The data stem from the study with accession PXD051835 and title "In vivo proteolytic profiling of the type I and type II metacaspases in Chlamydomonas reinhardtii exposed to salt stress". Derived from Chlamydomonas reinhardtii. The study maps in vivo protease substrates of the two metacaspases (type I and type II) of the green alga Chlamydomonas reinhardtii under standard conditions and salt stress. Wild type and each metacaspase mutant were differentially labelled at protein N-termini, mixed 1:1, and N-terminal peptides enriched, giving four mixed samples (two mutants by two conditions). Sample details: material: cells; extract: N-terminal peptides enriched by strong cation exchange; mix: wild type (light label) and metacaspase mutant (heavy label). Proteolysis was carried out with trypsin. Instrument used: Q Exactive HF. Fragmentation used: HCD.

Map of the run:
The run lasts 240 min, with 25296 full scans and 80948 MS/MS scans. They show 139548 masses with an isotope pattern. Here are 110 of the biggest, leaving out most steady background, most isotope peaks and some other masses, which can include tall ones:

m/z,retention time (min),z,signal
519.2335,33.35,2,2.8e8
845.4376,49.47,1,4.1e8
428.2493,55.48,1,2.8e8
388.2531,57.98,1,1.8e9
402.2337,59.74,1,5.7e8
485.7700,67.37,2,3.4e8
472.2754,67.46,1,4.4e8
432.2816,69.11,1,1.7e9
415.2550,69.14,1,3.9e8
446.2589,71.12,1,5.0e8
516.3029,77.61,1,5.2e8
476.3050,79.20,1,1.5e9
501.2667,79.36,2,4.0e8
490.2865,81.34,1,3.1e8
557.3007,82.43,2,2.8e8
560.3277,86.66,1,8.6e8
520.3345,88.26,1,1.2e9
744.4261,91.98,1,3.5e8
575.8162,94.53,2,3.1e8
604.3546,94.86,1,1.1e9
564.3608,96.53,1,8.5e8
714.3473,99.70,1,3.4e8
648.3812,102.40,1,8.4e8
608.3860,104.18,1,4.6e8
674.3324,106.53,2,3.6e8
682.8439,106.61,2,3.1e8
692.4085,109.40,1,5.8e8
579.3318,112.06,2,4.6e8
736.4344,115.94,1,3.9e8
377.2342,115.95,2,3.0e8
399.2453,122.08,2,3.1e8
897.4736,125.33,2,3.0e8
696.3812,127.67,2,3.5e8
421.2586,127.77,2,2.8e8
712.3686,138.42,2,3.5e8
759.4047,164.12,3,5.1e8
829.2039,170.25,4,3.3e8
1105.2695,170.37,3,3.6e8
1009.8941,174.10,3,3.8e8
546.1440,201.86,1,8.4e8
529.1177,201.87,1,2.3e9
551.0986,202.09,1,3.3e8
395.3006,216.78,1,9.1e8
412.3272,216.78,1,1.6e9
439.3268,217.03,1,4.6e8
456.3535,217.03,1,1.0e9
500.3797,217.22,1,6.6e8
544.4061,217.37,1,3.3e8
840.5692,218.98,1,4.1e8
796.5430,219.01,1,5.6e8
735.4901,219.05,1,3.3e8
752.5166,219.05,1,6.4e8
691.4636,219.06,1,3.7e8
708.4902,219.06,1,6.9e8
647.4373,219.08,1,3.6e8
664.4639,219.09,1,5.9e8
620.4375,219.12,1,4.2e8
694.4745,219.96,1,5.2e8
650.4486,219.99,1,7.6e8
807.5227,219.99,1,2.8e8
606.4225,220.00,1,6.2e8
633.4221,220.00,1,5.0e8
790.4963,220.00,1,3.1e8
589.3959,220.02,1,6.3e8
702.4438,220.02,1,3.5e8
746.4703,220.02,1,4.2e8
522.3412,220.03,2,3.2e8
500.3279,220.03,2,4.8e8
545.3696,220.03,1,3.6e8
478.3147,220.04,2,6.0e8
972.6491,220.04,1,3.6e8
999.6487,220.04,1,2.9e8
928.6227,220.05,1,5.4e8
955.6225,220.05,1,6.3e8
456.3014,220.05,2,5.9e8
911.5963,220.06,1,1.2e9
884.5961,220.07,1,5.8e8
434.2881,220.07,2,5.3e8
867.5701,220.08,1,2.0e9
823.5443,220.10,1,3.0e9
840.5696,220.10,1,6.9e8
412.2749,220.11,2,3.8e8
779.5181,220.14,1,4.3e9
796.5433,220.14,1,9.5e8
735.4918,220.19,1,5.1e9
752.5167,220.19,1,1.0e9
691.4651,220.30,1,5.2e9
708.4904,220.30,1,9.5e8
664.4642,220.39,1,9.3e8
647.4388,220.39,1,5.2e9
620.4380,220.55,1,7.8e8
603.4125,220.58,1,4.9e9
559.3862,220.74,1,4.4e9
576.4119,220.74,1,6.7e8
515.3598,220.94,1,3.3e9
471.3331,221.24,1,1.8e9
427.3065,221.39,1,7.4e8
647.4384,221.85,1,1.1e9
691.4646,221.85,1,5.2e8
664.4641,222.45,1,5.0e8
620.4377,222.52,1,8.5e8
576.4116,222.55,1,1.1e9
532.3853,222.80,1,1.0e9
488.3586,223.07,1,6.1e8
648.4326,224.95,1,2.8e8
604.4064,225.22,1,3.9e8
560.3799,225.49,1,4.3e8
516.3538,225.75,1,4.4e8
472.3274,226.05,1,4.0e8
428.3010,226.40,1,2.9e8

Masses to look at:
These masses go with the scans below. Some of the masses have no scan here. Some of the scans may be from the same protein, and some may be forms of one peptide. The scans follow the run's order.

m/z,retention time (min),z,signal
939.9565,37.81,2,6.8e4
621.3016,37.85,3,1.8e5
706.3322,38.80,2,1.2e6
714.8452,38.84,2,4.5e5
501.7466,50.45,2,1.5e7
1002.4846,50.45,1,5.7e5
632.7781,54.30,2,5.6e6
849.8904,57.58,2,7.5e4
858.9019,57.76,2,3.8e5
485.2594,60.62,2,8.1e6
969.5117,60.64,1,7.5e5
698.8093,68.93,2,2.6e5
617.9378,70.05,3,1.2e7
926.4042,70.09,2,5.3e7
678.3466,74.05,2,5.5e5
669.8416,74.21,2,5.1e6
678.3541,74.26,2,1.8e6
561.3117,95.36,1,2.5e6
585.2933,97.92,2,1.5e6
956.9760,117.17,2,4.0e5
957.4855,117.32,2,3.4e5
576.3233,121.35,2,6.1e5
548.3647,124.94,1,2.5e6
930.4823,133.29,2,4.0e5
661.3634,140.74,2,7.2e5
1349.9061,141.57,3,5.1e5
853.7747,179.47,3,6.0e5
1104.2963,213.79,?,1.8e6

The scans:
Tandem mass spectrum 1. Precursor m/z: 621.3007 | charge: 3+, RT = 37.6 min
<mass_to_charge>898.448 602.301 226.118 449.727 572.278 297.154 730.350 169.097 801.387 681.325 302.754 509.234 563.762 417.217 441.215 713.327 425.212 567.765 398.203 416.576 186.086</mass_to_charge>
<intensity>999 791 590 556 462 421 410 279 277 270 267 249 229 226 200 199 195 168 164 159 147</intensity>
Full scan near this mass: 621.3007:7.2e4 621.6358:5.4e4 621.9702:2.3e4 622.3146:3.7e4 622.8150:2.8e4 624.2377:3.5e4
Annotated peaks:
417.217	y4
602.301	y6 +GQ
730.350	y7 +Q
801.387	y8 +A
898.448	y9 +P
449.727	y9^2+
509.234	b5
713.327	y7-NH3
441.215	y9-NH3^2+
169.097	AP internal
186.086	QG internal
226.118	PQ internal
297.154	APQ internal
398.203	TAPQ internal
425.212	PQAQ internal
Best candidate: [Gln->pyro-Glu]-QTAPQAQGQAPAQGQGQGR
Confidence in the match: 90%
Source protein: GrpE protein homolog (CHLRE_14g632000v5, A0A2K3CYR7)

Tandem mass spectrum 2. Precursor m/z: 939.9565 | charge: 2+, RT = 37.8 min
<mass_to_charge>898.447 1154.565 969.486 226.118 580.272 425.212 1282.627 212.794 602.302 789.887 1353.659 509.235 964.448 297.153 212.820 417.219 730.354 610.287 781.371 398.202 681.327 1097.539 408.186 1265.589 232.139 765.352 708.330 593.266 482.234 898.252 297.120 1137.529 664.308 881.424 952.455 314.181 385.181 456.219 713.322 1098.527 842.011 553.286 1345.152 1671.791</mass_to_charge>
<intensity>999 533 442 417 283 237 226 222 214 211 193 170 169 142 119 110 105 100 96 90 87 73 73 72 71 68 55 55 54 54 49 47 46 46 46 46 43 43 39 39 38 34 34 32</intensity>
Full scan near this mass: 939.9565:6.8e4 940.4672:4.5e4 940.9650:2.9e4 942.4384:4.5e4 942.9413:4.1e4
Compared with scan 1, the neutral mass is about 17.02 Da heavier. Recurring here: scan 1's y4, y6, y7 and y9.
Annotated peaks:
232.139	y2 +GR
417.219	y4 +GQ
602.302	y6 +GQ
730.354	y7 +Q
898.447	y9 +PA
969.486	y10 +A
1097.539	y11 +Q
1154.565	y12 +G
1282.627	y13 +Q
1353.659	y14 +A
789.887	y16^2+ +PQ
398.202	b4
713.322	y7-NH3
881.424	y9-NH3
952.455	y10-NH3
1137.529	y12-NH3
1265.589	y13-NH3
781.371	y16-NH3^2+
509.235	b5-NH3
580.272	b6-NH3
708.330	b7-NH3
765.352	b8-NH3
964.448	b10-NH3
226.118	PQ internal
297.153	APQ internal
385.181	QAQG internal
425.212	PQAQ internal
482.234	PQAQG internal
Best candidate: QTAPQAQGQAPAQGQGQGR
Confidence in the match: 99%
Source protein: GrpE protein homolog (CHLRE_14g632000v5, A0A2K3CYR7)

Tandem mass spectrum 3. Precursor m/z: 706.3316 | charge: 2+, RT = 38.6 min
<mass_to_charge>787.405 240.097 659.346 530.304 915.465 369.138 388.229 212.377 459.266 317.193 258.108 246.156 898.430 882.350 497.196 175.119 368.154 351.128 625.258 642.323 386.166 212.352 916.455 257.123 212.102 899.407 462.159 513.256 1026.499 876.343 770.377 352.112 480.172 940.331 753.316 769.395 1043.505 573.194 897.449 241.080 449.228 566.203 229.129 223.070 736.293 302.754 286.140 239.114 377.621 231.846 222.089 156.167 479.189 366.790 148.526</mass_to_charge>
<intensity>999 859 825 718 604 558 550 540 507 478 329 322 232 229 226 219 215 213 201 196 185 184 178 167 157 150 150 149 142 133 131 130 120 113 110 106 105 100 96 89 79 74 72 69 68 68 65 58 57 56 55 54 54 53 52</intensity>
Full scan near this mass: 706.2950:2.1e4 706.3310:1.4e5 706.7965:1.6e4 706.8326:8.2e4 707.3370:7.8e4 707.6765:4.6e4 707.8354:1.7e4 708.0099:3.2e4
Annotated peaks:
175.119	y1 +R
246.156	y2 +A
317.193	y3 +A
388.229	y4 +A
459.266	y5 +A
530.304	y6 +A
659.346	y7 +E
787.405	y8 +Q
915.465	y9 +Q
240.097	b2 +[Gln->pyro-Glu]-QQ
369.138	b3 +E
497.196	b4 +Q
625.258	b5 +Q
753.316	b6 +Q
882.350	b7 +E
229.129	y2-NH3
642.323	y7-NH3
769.395	y8-H2O
770.377	y8-NH3
897.449	y9-H2O
898.430	y9-NH3
449.228	y9-H2O^2+
1026.499	y10-NH3
513.256	y10-H2O^2+
222.089	b2-H2O
223.070	b2-NH3
351.128	b3-H2O
352.112	b3-NH3
479.189	b4-H2O
480.172	b4-NH3
736.293	b6-NH3
212.102	a2
257.123	QQ internal
258.108	QE internal
368.154	QEQ-H2O internal
386.166	QEQ internal
Best candidate: [Gln->pyro-Glu]-QQEQQQEAAAAAR
Confidence in the match: 99%
Source protein: GrpE protein homolog (CHLRE_14g632000v5, A0A2K3CYR7)

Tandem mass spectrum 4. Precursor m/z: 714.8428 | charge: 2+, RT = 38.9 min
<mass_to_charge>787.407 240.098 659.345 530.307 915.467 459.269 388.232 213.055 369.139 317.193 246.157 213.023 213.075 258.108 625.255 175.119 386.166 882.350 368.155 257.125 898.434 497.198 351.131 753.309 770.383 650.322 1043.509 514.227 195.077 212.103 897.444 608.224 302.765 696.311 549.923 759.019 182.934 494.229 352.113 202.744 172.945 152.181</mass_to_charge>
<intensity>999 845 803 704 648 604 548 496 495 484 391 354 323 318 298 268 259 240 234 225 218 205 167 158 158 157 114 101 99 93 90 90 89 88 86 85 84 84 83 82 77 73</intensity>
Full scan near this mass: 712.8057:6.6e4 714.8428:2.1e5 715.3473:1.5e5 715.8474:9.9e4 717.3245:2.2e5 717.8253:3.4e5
Against scan 3, this peptide measures about 17.02 Da heavier. Shared peaks include scan 3's y2, y3, y4, y5, y6, y7, y8 and y9. Moved by the same mass: scan 3's b2 to 257.125, b3 to 386.166, b4 to 514.227.
Annotated peaks:
175.119	y1 +R
246.157	y2 +A
317.193	y3 +A
388.232	y4 +A
459.269	y5 +A
530.307	y6 +A
659.345	y7 +E
787.407	y8 +Q
915.467	y9 +Q
257.125	b2 +QQ
386.166	b3 +E
514.227	b4 +Q
770.383	y8-NH3
898.434	y9-NH3
240.098	b2-NH3
368.155	b3-H2O
369.139	b3-NH3
497.198	b4-NH3
625.255	b5-NH3
258.108	QE internal
Best candidate: QQEQQQEAAAAAR
Confidence in the match: 99%
Source protein: GrpE protein homolog (CHLRE_14g632000v5, A0A2K3CYR7)

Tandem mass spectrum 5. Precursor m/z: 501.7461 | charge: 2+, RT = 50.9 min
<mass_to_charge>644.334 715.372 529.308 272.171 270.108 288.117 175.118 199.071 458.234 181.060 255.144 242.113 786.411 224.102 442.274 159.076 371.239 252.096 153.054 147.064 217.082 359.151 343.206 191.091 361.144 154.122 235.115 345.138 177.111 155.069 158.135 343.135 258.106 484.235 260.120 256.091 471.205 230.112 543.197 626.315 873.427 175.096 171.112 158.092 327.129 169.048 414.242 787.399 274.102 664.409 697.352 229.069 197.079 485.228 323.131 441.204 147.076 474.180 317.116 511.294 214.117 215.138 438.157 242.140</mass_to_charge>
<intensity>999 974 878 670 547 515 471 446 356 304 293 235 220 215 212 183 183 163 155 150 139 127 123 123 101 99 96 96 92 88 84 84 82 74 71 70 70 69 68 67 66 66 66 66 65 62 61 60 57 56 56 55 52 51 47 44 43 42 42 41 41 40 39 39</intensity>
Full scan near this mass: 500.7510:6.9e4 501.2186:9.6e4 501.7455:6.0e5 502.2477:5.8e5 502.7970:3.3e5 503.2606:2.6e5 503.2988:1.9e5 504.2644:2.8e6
Annotated peaks:
175.118	y1 +R
272.171	y2 +P
371.239	y3 +V
442.274	y4 +A
529.308	y5 +S
644.334	y6 +D
715.372	y7 +A
786.411	y8 +A
217.082	b2 +[Acetyl]-SS
288.117	b3 +A
359.151	b4 +A
474.180	b5 +D
158.092	y1-NH3
255.144	y2-NH3
511.294	y5-H2O
626.315	y6-H2O
697.352	y7-H2O
199.071	b2-H2O
270.108	b3-H2O
543.197	b6-H2O
260.120	a3
159.076	SA internal
171.112	AV internal
230.112	SAA internal
256.091	ADS-H2O internal
258.106	AAD internal
274.102	ADS internal
345.138	SAAD internal
Best candidate: [Acetyl]-SSAADSAVPR
Confidence in the match: 99%
Source protein: enoyl-[acyl-carrier-protein] reductase (CHLRE_01g035350v5, A0A2K3E708)

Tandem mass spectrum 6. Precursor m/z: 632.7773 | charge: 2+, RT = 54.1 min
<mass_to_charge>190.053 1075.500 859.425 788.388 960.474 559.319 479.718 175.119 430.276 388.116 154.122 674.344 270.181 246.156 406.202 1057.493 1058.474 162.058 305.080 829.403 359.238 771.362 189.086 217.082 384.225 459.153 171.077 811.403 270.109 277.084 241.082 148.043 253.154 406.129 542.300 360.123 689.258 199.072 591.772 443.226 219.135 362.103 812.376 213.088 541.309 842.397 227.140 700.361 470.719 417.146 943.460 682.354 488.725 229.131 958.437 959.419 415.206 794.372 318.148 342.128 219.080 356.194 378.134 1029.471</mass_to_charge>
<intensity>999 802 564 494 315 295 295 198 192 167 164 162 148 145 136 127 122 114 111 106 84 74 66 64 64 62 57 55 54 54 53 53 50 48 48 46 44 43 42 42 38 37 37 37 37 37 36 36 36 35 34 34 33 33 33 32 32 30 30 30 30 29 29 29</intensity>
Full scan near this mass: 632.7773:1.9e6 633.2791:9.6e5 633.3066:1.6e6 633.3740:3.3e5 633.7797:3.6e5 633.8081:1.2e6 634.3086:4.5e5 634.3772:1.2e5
Annotated peaks:
175.119	y1 +R
246.156	y2 +A
359.238	y3 +L
430.276	y4 +A
559.319	y5 +E
674.344	y6 +D
788.388	y7 +N
859.425	y8 +A
960.474	y9 +T
1075.500	y10 +D
190.053	b1 +[Acetyl]-M[Oxidation]
305.080	b2 +D
406.129	b3 +T
229.131	y2-NH3
541.309	y5-H2O
771.362	y7-NH3
842.397	y8-NH3
1057.493	y10-H2O
1058.474	y10-NH3
241.082	b2-CH4SO
342.128	b3-CH4SO
388.116	b3-H2O
459.153	b4-H2O
162.058	a1
277.084	a2
378.134	a3
189.086	DT-CO internal
199.072	DT-H2O internal
217.082	DT internal
Best candidate: [Acetyl]-M[Oxidation]DTANDEALAR
Confidence in the match: 99%
Source protein: MPN domain-containing protein (CHLRE_03g176651v5, A0A2K3DXF9)

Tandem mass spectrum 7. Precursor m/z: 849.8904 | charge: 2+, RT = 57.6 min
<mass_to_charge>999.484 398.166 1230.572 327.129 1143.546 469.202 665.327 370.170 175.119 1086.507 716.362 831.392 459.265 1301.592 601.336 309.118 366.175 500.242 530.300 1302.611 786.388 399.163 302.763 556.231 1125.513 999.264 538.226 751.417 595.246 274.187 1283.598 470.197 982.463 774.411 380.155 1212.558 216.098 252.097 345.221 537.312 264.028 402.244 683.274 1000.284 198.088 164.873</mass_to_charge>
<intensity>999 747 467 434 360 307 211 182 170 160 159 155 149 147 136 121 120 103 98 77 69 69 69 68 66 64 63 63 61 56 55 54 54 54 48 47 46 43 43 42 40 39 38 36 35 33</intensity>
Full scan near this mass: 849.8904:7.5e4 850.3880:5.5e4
Annotated peaks:
175.119	y1 +R
274.187	y2 +V
345.221	y3 +A
402.244	y4 +G
459.265	y5 +G
530.300	y6 +A
601.336	y7 +A
716.362	y8 +D
831.392	y9 +D
999.484	y11 +PA
500.242	y11^2+
1086.507	y12 +S
1143.546	y13 +G
1230.572	y14 +S
1301.592	y15 +A
327.129	b4
398.166	b5 +A
469.202	b6 +A
556.231	b7 +S
982.463	y11-NH3
1125.513	y13-H2O
1212.558	y14-H2O
1283.598	y15-H2O
252.097	b3-H2O
309.118	b4-H2O
380.155	b5-H2O
538.226	b7-H2O
595.246	b8-H2O
683.274	b9-NH3
370.170	a5
198.088	ASG-H2O internal
216.098	ASG internal
Best candidate: [Gln->pyro-Glu]-QASGAASGSPADDAAGGAVR
Confidence in the match: 99%
Source protein: RNA helicase (CHLRE_03g171650v5, A0A2K3DX35)

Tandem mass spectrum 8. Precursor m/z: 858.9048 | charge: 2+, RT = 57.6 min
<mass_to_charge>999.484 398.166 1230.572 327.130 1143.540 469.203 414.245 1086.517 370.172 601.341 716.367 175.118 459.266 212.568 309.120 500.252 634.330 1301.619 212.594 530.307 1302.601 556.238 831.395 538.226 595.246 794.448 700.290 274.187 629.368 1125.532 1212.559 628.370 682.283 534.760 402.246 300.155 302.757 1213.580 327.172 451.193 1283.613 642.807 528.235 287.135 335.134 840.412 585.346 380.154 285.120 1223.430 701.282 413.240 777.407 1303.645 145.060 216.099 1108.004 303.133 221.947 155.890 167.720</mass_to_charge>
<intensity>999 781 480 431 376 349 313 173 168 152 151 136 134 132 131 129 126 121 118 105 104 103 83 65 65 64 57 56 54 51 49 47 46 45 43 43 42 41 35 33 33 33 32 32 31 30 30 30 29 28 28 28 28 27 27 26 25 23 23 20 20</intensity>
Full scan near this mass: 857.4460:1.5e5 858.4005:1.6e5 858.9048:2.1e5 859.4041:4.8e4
Annotated peaks:
175.118	y1 +R
274.187	y2 +V
402.246	y4 +GA
459.266	y5 +G
530.307	y6 +A
601.341	y7 +A
716.367	y8 +D
831.395	y9 +D
999.484	y11 +PA
1086.517	y12 +S
1143.540	y13 +G
1230.572	y14 +S
1301.619	y15 +A
287.135	b3 +QAS
534.760	y12-H2O^2+
1125.532	y13-H2O
1212.559	y14-H2O
327.130	b4-NH3
398.166	b5-NH3
469.203	b6-NH3
556.238	b7-NH3
700.290	b9-NH3
145.060	SG internal
216.099	ASG internal
Best candidate: QASGAASGSPADDAAGGAVR selected as M+1
Confidence in the match: 85%
Could also be: Q[Deamidated]ASGAASGSPADDAAGGAVR 10%
Source protein: RNA helicase (CHLRE_03g171650v5, A0A2K3DX35)

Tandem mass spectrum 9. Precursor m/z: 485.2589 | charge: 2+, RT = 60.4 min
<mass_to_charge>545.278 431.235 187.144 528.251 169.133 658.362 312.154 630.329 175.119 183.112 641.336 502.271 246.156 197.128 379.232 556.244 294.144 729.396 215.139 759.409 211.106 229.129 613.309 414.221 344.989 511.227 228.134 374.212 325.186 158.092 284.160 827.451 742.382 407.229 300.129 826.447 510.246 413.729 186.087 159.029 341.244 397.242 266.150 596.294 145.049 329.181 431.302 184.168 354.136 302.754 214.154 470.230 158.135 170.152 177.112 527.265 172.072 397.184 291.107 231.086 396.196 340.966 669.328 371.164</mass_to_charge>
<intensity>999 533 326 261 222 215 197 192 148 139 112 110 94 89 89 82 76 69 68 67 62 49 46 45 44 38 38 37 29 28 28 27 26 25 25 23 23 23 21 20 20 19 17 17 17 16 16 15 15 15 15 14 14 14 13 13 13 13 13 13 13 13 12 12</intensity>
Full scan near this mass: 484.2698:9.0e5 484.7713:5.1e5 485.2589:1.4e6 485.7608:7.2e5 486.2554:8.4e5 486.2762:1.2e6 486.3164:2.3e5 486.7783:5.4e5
Annotated peaks:
175.119	y1 +R
246.156	y2 +A
374.212	y3 +Q
431.235	y4 +G
545.278	y5 +N
658.362	y6 +L
759.409	y7 +T
211.106	b2 +[Gln->pyro-Glu]-QV
312.154	b3 +T
158.092	y1-NH3
229.129	y2-NH3
528.251	y5-NH3
641.336	y6-NH3
742.382	y7-NH3
294.144	b3-H2O
407.229	b4-H2O
183.112	a2
284.160	a3
172.072	NG internal
186.087	GQ internal
187.144	TL-CO internal
197.128	TL-H2O internal
215.139	TL internal
228.134	LN internal
300.129	NGQ internal
329.181	TLN internal
371.164	NGQA internal
Best candidate: [Gln->pyro-Glu]-QVTLNGQAR
Confidence in the match: 99%
Source protein: Pherophorin domain-containing protein (CHLRE_11g468359v5, A0A2K3D849)

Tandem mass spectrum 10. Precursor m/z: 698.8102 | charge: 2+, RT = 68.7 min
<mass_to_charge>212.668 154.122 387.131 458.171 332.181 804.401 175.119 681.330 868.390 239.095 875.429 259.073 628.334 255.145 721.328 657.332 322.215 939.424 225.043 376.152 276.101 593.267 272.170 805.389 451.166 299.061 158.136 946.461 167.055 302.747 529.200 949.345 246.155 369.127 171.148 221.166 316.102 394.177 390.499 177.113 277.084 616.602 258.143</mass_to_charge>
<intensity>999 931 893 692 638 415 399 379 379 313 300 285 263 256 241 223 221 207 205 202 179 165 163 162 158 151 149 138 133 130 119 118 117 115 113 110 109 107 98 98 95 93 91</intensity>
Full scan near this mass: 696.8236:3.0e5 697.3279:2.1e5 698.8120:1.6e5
Annotated peaks:
175.119	y1 +R
246.155	y2 +A
593.267	y5 +EAM[Oxidation]
721.328	y6 +Q
868.390	y7 +F
939.424	y8 +A
259.073	b2 +[Gln->pyro-Glu]-QM[Oxidation]
387.131	b3 +Q
458.171	b4 +A
529.200	b5 +A
657.332	y6-CH4SO
804.401	y7-CH4SO
875.429	y8-CH4SO
369.127	b3-H2O
Best candidate: [Gln->pyro-Glu]-QM[Oxidation]QAAFQEAM[Oxidation]AR
Confidence in the match: 90%
Source protein: Uncharacterized protein (CHLRE_14g610900v5, A0A2K3CXB6)

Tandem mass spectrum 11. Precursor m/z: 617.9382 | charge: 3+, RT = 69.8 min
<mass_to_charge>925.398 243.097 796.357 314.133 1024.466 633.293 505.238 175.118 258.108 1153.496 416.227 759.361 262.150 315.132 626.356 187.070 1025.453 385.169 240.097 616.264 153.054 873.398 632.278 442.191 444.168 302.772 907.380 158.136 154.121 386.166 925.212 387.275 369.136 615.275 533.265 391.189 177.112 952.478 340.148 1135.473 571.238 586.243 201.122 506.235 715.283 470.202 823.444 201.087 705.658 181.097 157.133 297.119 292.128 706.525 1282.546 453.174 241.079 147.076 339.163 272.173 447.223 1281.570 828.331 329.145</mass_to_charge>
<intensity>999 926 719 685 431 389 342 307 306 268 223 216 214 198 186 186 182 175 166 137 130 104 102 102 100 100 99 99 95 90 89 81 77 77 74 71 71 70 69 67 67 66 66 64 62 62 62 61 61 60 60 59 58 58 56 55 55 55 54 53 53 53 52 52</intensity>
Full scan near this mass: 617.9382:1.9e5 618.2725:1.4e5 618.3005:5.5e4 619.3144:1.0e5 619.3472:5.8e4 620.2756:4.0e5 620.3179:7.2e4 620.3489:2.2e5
Annotated peaks:
175.118	y1 +R
262.150	y2 +S
391.189	y3 +E
505.238	y4 +N
633.293	y5 +Q
796.357	y6 +Y
925.398	y7 +E
1024.466	y8 +V
1281.570	y10 +QE
243.097	b2 +[Acetyl]-AE
314.133	b3 +A
385.169	b4 +A
442.191	b5 +G
571.238	b6 +E
828.331	b8 +QE
616.264	y5-NH3
907.380	y7-H2O
632.278	y10-H2O^2+
187.070	GE internal
201.087	EA internal
240.097	EQ-H2O internal
258.108	EQ internal
292.128	YQ internal
329.145	EAAG internal
386.166	AGEQ internal
444.168	GEQE internal
Best candidate: [Acetyl]-AEAAGEQEVEYQNESR
Confidence in the match: 99%
Source protein: Uncharacterized protein (CHLRE_17g706600v5, A0A2K3CPA4)

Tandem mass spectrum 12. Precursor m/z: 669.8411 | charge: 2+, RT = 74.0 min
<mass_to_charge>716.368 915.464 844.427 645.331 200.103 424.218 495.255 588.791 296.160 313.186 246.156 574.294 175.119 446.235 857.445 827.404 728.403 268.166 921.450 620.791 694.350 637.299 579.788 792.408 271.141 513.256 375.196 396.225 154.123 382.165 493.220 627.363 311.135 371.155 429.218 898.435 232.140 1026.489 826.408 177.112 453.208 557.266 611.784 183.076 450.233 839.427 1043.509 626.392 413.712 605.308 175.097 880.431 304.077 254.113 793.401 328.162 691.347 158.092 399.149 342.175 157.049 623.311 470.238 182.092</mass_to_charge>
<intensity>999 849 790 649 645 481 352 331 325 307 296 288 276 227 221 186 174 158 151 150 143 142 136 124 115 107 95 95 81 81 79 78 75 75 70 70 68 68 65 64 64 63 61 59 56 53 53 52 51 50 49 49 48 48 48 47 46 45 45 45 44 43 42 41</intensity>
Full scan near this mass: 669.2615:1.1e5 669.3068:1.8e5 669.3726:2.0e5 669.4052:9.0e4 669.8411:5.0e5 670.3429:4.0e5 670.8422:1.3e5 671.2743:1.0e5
Annotated peaks:
175.119	y1 +R
246.156	y2 +A
375.196	y3 +E
446.235	y4 +A
574.294	y5 +Q
645.331	y6 +A
716.368	y7 +A
844.427	y8 +Q
915.464	y9 +A
296.160	b3 +[Gln->pyro-Glu]-QLA
424.218	b4 +Q
495.255	b5 +A
623.311	b6 +Q
694.350	b7 +A
158.092	y1-NH3
557.266	y5-NH3
826.408	y8-H2O
827.404	y8-NH3
413.712	y8-H2O^2+
898.435	y9-NH3
1026.489	y10-NH3
513.256	y10-H2O^2+
605.308	b6-H2O
268.166	a3
396.225	a4
200.103	AQ internal
271.141	AQA internal
313.186	LAQ internal
328.162	QAQ internal
342.175	AQAA internal
Best candidate: [Gln->pyro-Glu]-QLAQAQAAQAEAR
Confidence in the match: 99%
Source protein: GrpE protein homolog (CHLRE_14g632000v5, A0A2K3CYR7)

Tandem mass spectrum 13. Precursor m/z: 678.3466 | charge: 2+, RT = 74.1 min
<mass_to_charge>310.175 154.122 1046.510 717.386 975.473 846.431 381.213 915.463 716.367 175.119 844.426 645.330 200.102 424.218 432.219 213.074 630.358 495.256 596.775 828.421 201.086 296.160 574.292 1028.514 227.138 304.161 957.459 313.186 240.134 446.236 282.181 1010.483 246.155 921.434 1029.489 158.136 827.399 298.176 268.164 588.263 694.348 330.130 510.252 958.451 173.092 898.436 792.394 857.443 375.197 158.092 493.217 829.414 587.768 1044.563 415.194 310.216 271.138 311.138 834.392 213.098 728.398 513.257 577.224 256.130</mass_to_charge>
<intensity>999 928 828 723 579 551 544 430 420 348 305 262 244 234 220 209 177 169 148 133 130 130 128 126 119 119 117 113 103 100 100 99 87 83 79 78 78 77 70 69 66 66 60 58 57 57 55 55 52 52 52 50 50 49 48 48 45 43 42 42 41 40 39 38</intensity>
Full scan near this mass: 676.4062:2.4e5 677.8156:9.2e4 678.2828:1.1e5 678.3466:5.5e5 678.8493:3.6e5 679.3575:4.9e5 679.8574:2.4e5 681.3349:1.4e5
Against scan 12, the neutral mass is about 17.01 Da heavier. The peaks in common include that scan's y2, y3, y4, y5, y6, y7, y8 and y9.
Annotated peaks:
175.119	y1 +R
246.155	y2 +A
375.197	y3 +E
446.236	y4 +A
574.292	y5 +Q
645.330	y6 +A
716.367	y7 +A
844.426	y8 +Q
915.463	y9 +A
313.186	b3 +QLA
158.092	y1-NH3
827.399	y8-NH3
898.436	y9-NH3
513.257	y10-H2O^2+
296.160	b3-NH3
424.218	b4-NH3
495.256	b5-NH3
694.348	b7-NH3
271.138	AQA internal
Best candidate: QLAQAQAAQAEAR
Confidence in the match: 90%
Source protein: GrpE protein homolog (CHLRE_14g632000v5, A0A2K3CYR7)

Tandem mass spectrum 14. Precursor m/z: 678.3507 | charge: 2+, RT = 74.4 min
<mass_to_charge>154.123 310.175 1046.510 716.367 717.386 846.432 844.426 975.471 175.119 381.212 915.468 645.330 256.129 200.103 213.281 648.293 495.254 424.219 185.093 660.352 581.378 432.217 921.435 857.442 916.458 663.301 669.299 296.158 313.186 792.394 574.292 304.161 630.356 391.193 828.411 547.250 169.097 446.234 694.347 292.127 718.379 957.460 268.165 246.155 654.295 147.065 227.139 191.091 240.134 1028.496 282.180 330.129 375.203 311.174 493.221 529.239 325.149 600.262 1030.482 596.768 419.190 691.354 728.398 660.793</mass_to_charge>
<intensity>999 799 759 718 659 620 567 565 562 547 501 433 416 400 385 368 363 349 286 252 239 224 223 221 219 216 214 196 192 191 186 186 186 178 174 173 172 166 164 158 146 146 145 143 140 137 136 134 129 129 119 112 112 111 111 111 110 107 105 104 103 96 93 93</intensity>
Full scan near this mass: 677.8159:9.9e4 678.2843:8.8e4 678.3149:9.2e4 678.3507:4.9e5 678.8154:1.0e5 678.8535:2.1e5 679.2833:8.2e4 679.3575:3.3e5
Same precursor as scan 13 and at about the same time. Recurring here: scan 13's y2, y3, y4, y5, y6, y7, y8 and y9.
Annotated peaks:
175.119	y1 +R
246.155	y2 +A
375.203	y3 +E
446.234	y4 +A
574.292	y5 +Q
645.330	y6 +A
716.367	y7 +A
844.426	y8 +Q
915.468	y9 +A
313.186	b3 +QLA
296.158	b3-NH3
424.219	b4-NH3
495.254	b5-NH3
694.347	b7-NH3
Best candidate: QLAQAQAAQAEAR
Confidence in the match: 99%
Source protein: GrpE protein homolog (CHLRE_14g632000v5, A0A2K3CYR7)

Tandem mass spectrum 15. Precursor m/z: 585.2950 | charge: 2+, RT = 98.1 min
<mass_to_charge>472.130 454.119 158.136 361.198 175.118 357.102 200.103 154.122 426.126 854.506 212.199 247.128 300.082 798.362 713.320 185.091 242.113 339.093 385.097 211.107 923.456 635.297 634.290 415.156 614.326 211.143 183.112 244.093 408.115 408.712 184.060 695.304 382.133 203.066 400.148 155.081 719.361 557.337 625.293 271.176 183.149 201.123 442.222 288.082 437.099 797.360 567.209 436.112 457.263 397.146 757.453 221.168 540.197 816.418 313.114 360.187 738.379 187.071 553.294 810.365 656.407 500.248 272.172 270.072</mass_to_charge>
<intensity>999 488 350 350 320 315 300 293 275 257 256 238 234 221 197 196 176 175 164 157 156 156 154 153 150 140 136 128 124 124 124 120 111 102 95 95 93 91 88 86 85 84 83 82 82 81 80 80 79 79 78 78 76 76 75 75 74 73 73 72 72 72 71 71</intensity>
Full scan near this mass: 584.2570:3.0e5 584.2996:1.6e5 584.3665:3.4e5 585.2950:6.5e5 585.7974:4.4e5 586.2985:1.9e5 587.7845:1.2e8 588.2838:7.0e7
Annotated peaks:
247.128	y2 +LD
457.263	y4 +PL
200.103	b3 +GAA
713.320	b10
810.365	b11 +P
923.456	b12 +L
695.304	b10-H2O
Best candidate: GAAVGGAGGDPLLD
Confidence in the match: 70%
Source protein: Uncharacterized protein (CHLRE_04g233003v5, A0A2K3DUZ6), if the peptide is right

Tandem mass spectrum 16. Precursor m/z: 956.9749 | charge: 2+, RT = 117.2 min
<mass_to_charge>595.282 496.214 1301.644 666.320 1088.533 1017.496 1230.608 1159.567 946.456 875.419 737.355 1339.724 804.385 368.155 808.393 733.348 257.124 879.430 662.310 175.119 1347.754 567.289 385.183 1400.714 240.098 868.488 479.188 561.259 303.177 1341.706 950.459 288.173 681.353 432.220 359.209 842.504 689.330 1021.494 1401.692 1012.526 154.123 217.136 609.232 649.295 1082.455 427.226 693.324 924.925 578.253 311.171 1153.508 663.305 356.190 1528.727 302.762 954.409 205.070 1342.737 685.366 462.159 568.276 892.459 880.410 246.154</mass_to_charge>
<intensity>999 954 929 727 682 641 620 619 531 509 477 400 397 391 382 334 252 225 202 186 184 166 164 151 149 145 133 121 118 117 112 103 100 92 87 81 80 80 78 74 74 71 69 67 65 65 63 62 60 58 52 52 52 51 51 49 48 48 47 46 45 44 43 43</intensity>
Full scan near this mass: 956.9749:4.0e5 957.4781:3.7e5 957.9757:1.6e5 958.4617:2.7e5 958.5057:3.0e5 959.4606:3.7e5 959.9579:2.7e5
Annotated peaks:
175.119	y1 +R
303.177	y2 +Q
432.220	y3 +E
561.259	y4 +E
662.310	y5 +T
733.348	y6 +A
804.385	y7 +A
875.419	y8 +A
946.456	y9 +A
1017.496	y10 +A
1088.533	y11 +A
1159.567	y12 +A
1230.608	y13 +A
1301.644	y14 +A
1400.714	y15 +V
257.124	b2 +QQ
385.183	b3 +Q
240.098	b2-NH3
368.155	b3-NH3
496.214	b4-NH3
595.282	b5-NH3
666.320	b6-NH3
737.355	b7-NH3
808.393	b8-NH3
879.430	b9-NH3
356.190	QQV internal
Best candidate: QQQQVAAAAAAAAATEEQR
Confidence in the match: 99%
Source protein: GrpE protein homolog (CHLRE_14g632000v5, A0A2K3CYR7)

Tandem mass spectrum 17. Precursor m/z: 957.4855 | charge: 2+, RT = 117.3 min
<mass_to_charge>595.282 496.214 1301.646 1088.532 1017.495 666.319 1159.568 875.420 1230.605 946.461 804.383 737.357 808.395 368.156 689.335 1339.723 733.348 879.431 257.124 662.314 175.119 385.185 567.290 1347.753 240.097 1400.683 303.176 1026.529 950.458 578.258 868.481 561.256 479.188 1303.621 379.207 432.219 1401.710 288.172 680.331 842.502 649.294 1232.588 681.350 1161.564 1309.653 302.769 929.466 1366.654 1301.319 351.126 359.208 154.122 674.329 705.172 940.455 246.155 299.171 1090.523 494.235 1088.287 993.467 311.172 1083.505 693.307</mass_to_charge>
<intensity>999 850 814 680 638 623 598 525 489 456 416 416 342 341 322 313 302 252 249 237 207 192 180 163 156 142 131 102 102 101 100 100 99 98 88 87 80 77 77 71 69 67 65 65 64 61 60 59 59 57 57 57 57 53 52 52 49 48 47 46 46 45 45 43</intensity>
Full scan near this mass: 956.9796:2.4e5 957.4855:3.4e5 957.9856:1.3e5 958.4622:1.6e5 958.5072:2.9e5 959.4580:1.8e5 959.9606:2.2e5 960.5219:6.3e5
Annotated peaks:
175.119	y1 +R
303.176	y2 +Q
432.219	y3 +E
561.256	y4 +E
662.314	y5 +T
733.348	y6 +A
804.383	y7 +A
875.420	y8 +A
946.461	y9 +A
1017.495	y10 +A
1088.532	y11 +A
1159.568	y12 +A
1230.605	y13 +A
1301.646	y14 +A
257.124	b2 +QQ
385.185	b3 +Q
240.097	b2-NH3
368.156	b3-NH3
496.214	b4-NH3
595.282	b5-NH3
666.319	b6-NH3
737.357	b7-NH3
808.395	b8-NH3
879.431	b9-NH3
950.458	b10-NH3
299.171	QVA internal
Best candidate: QQQQVAAAAAAAAATEEQR selected as M+1
Confidence in the match: 98%
Source protein: GrpE protein homolog (CHLRE_14g632000v5, A0A2K3CYR7)

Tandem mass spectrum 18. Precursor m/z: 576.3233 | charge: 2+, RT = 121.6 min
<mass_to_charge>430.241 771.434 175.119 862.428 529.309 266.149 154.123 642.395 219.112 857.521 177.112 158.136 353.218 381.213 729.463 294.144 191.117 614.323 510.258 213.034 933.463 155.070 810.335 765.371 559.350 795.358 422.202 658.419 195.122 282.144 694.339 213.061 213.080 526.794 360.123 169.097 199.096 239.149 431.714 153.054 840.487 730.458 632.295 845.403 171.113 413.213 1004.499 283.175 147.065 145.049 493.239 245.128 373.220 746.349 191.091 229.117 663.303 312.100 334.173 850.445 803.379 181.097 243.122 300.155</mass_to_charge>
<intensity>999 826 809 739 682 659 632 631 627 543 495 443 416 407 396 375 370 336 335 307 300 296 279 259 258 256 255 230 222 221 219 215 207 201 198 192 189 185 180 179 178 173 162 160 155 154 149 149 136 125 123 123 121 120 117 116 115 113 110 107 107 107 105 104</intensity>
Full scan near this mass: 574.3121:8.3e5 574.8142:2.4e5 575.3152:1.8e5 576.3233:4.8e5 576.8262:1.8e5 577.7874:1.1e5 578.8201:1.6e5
Annotated peaks:
175.119	y1 +R
373.220	y3 +PT
430.241	y4 +G
529.309	y5 +V
642.395	y6 +L
771.434	y7 +E
282.144	b3 +[Gln->pyro-Glu]-QVA
381.213	b4 +V
510.258	b5 +E
413.213	y4-NH3
353.218	a4
300.155	AVE internal
Best candidate: [Gln->pyro-Glu]-QVAVELVGPTR
Confidence in the match: 99%
Source protein: RAP domain-containing protein (CHLRE_15g639650v5, A0A2K3CWP7)

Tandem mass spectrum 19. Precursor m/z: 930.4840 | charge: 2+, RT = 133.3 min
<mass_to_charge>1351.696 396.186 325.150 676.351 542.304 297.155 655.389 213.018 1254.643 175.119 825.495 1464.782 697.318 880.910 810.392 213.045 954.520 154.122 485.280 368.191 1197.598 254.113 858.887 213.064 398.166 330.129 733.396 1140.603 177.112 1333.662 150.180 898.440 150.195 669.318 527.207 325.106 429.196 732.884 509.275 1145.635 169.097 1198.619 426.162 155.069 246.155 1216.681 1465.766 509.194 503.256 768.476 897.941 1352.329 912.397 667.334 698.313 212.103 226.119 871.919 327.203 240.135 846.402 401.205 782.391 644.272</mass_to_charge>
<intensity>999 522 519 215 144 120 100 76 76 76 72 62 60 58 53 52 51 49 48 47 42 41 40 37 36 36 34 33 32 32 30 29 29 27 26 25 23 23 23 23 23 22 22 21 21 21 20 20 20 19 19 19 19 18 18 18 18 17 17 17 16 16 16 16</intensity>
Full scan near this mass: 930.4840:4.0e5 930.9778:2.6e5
Annotated peaks:
175.119	y1 +R
246.155	y2 +A
485.280	y5 +PAA
542.304	y6 +G
655.389	y7 +L
768.476	y8 +I
825.495	y9 +G
1140.603	y12 +GEE
1254.643	y14 +GG
1351.696	y15 +P
676.351	y15^2+
1464.782	y16 +L
732.884	y16^2+
254.113	b3 +[Gln->pyro-Glu]-QAA
325.150	b4 +A
396.186	b5 +A
509.275	b6 +L
226.119	a3
297.155	a4
368.191	a5
169.097	PA internal
212.103	PGG internal
240.135	PAA internal
327.203	AAAL internal
398.166	PGGGE internal
429.196	EEGI internal
527.207	PGGGEE internal
Best candidate: [Gln->pyro-Glu]-QAAAALPGGGEEGILGPAAAR
Confidence in the match: 99%
Source protein: phytol kinase (CHLRE_16g671050v5, A0A2K3CUH6)

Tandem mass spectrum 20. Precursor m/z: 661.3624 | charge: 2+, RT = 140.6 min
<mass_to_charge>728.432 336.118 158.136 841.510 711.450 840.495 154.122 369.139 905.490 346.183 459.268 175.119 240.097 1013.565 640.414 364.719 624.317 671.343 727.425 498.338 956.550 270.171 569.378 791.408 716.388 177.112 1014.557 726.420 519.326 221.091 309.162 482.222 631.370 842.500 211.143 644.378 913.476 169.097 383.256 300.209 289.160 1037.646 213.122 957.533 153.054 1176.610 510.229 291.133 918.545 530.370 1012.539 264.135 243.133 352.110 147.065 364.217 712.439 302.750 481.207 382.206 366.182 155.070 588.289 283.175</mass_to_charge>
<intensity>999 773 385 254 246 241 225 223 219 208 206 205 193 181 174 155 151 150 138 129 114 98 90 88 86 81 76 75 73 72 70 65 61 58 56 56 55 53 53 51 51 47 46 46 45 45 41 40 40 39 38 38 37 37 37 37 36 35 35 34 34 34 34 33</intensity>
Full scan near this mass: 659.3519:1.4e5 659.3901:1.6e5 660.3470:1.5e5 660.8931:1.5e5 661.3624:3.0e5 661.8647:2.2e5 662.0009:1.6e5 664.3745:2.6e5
Annotated peaks:
175.119	y1 +R
498.338	y4 +PLL
569.378	y5 +A
640.414	y6 +A
711.450	y7 +A
840.495	y8 +E
240.097	b2 +[Gln->pyro-Glu]-QQ
369.139	b3 +E
482.222	b4 +L
352.110	b3-NH3
Best candidate: [Gln->pyro-Glu]-QQELEAAAPLLR
Confidence in the match: 99%
Source protein: Uncharacterized protein (CHLRE_14g610900v5, A0A2K3CXB6)

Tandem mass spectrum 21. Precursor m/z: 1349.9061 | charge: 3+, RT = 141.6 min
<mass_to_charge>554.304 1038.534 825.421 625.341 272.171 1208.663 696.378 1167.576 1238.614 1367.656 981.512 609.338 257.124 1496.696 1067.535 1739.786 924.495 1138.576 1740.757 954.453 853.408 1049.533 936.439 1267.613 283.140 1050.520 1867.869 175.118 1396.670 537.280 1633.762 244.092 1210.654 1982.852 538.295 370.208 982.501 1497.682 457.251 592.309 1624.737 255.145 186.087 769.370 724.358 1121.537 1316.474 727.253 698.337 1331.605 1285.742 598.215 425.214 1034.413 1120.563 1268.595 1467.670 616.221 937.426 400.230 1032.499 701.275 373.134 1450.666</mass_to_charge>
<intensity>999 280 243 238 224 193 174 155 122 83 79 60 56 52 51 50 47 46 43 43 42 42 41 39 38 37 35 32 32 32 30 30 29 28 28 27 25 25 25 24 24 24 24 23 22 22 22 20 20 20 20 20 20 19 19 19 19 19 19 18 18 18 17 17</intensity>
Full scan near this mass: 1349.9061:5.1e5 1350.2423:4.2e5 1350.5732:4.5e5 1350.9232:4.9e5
Annotated peaks:
175.118	y1 +R
272.171	y2 +P
400.230	y3 +Q
457.251	y4 +G
554.304	y5 +P
625.341	y6 +A
696.378	y7 +A
825.421	y8 +E
924.495	y9 +V
981.512	y10 +G
1038.534	y11 +G
1167.576	y12 +E
1238.614	y13 +A
1367.656	y14 +E
1496.696	y15 +E
1739.786	y17 +DQ
1982.852	y20 +DGA
186.087	b2 +AN
257.124	b3 +A
370.208	b4 +L
255.145	y2-NH3
537.280	y5-NH3
609.338	b7-H3PO4
724.358	b8-H3PO4
853.408	b9-H3PO4
954.453	b10-H3PO4
1034.413	b10-H2O
1067.535	b11-H3PO4
1138.576	b12-H3PO4
1267.613	b13-H3PO4
1396.670	b14-H3PO4
244.092	QD internal
283.140	PGQ internal
373.134	DQE internal
Best candidate: ANALAS[Phospho]VDETLAEEAQDQEDGADQEEAEGGVEAAPGQPR
Confidence in the match: 95%
Source protein: GrpE protein homolog (CHLRE_14g632000v5, A0A2K3CYR7)

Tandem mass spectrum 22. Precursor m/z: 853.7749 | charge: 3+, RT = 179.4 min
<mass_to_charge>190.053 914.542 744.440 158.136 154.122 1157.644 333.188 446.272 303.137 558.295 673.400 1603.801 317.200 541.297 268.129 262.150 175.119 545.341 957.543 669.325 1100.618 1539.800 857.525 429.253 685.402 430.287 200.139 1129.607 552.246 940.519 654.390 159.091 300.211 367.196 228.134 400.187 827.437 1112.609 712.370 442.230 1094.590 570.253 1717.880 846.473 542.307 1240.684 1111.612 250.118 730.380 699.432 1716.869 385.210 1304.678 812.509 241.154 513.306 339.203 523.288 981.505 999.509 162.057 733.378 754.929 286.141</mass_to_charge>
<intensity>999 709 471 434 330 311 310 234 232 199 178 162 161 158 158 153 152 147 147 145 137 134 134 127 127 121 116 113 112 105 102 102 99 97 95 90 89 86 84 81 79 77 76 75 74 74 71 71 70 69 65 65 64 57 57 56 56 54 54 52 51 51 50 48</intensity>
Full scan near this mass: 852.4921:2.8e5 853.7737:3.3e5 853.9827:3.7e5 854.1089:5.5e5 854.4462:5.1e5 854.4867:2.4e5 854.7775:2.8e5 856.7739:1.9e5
Annotated peaks:
175.119	y1 +R
262.150	y2 +S
333.188	y3 +A
446.272	y4 +I
545.341	y5 +V
673.400	y6 +Q
744.440	y7 +A
857.525	y8 +I
914.542	y9 +G
1100.618	y10 +W
1157.644	y11 +G
1304.678	y12 +M[Oxidation]
1603.801	y16
1716.869	y17 +I
190.053	b1 +[Acetyl]-M[Oxidation]
303.137	b2 +L
400.187	b3 +P
542.307	y10-NH3^2+
1240.684	y12-CH4SO
1539.800	y16-CH4SO
570.253	b5-H2O
669.325	b6-H2O
162.057	a1
200.139	QV-CO internal
228.134	QV internal
268.129	PST-H2O internal
286.141	PST internal
385.210	PSTV internal
442.230	PSTVG internal
541.297	PSTVGV internal
159.091	W immonium
1717.880	y17 isotope
Best candidate: [Acetyl]-M[Oxidation]LPSTVGVIGGGQM[Oxidation]GWGIAQVIASR
Confidence in the match: 99%
Source protein: 3-hydroxybutyryl-CoA dehydrogenase (CHLRE_12g534350v5, A0A2K3D509)

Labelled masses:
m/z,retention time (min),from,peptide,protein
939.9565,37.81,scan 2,QTAPQAQGQAPAQGQGQGR,GrpE protein homolog (A0A2K3CYR7)
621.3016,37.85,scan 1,[Gln->pyro-Glu]-QTAPQAQGQAPAQGQGQGR,GrpE protein homolog (A0A2K3CYR7)
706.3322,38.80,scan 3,[Gln->pyro-Glu]-QQEQQQEAAAAAR,GrpE protein homolog (A0A2K3CYR7)
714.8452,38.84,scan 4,QQEQQQEAAAAAR,GrpE protein homolog (A0A2K3CYR7)
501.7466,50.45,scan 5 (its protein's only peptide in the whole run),[Acetyl]-SSAADSAVPR,enoyl-[acyl-carrier-protein] reductase (A0A2K3E708) (rests on one peptide)
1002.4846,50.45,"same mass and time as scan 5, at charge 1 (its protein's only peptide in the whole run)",[Acetyl]-SSAADSAVPR,enoyl-[acyl-carrier-protein] reductase (A0A2K3E708) (rests on one peptide)
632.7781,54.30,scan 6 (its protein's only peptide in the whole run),[Acetyl]-M[Oxidation]DTANDEALAR,MPN domain-containing protein (A0A2K3DXF9) (rests on one peptide)
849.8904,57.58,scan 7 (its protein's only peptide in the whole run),[Gln->pyro-Glu]-QASGAASGSPADDAAGGAVR,RNA helicase (A0A2K3DX35) (rests on one peptide)
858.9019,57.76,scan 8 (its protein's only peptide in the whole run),QASGAASGSPADDAAGGAVR selected as M+1,RNA helicase (A0A2K3DX35) (rests on one peptide)
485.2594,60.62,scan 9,[Gln->pyro-Glu]-QVTLNGQAR,Pherophorin domain-containing protein (A0A2K3D849)
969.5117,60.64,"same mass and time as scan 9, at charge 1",[Gln->pyro-Glu]-QVTLNGQAR,Pherophorin domain-containing protein (A0A2K3D849)
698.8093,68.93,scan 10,[Gln->pyro-Glu]-QM[Oxidation]QAAFQEAM[Oxidation]AR,Uncharacterized protein (A0A2K3CXB6)
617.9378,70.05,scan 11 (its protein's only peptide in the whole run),[Acetyl]-AEAAGEQEVEYQNESR,Uncharacterized protein (A0A2K3CPA4) (rests on one peptide)
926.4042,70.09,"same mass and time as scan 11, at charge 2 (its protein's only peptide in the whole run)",[Acetyl]-AEAAGEQEVEYQNESR,Uncharacterized protein (A0A2K3CPA4) (rests on one peptide)
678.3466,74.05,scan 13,QLAQAQAAQAEAR,GrpE protein homolog (A0A2K3CYR7)
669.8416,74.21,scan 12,[Gln->pyro-Glu]-QLAQAQAAQAEAR,GrpE protein homolog (A0A2K3CYR7)
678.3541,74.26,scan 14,QLAQAQAAQAEAR,GrpE protein homolog (A0A2K3CYR7)
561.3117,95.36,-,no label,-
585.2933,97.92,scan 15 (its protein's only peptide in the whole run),GAAVGGAGGDPLLD (uncertain),"Uncharacterized protein (A0A2K3DUZ6), if the peptide is right (rests on one peptide)"
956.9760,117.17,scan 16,QQQQVAAAAAAAAATEEQR,GrpE protein homolog (A0A2K3CYR7)
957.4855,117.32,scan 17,QQQQVAAAAAAAAATEEQR selected as M+1,GrpE protein homolog (A0A2K3CYR7)
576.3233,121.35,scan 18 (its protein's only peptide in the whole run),[Gln->pyro-Glu]-QVAVELVGPTR,RAP domain-containing protein (A0A2K3CWP7) (rests on one peptide)
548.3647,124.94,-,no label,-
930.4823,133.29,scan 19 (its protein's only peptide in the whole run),[Gln->pyro-Glu]-QAAAALPGGGEEGILGPAAAR,phytol kinase (A0A2K3CUH6) (rests on one peptide)
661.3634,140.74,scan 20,[Gln->pyro-Glu]-QQELEAAAPLLR,Uncharacterized protein (A0A2K3CXB6)
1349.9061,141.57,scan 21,ANALAS[Phospho]VDETLAEEAQDQEDGADQEEAEGGVEAAPGQPR,GrpE protein homolog (A0A2K3CYR7)
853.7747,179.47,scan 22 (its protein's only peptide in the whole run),[Acetyl]-M[Oxidation]LPSTVGVIGGGQM[Oxidation]GWGIAQVIASR,3-hydroxybutyryl-CoA dehydrogenase (A0A2K3D509) (rests on one peptide)
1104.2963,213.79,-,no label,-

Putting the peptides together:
- Scans 1, 2, 3, 4, 12, 13, 14, 16, 17 and 21: 5 peptides of GrpE protein homolog (CHLRE_14g632000v5, A0A2K3CYR7). These scans cover residues 146-158, 264-282, 473-491, 600-612 and 944-982 of its 1442 residues.
- Scans 10 and 20: 2 peptides of Uncharacterized protein (CHLRE_14g610900v5, A0A2K3CXB6). These scans cover residues 153-164 and 187-198 of its 817 residues.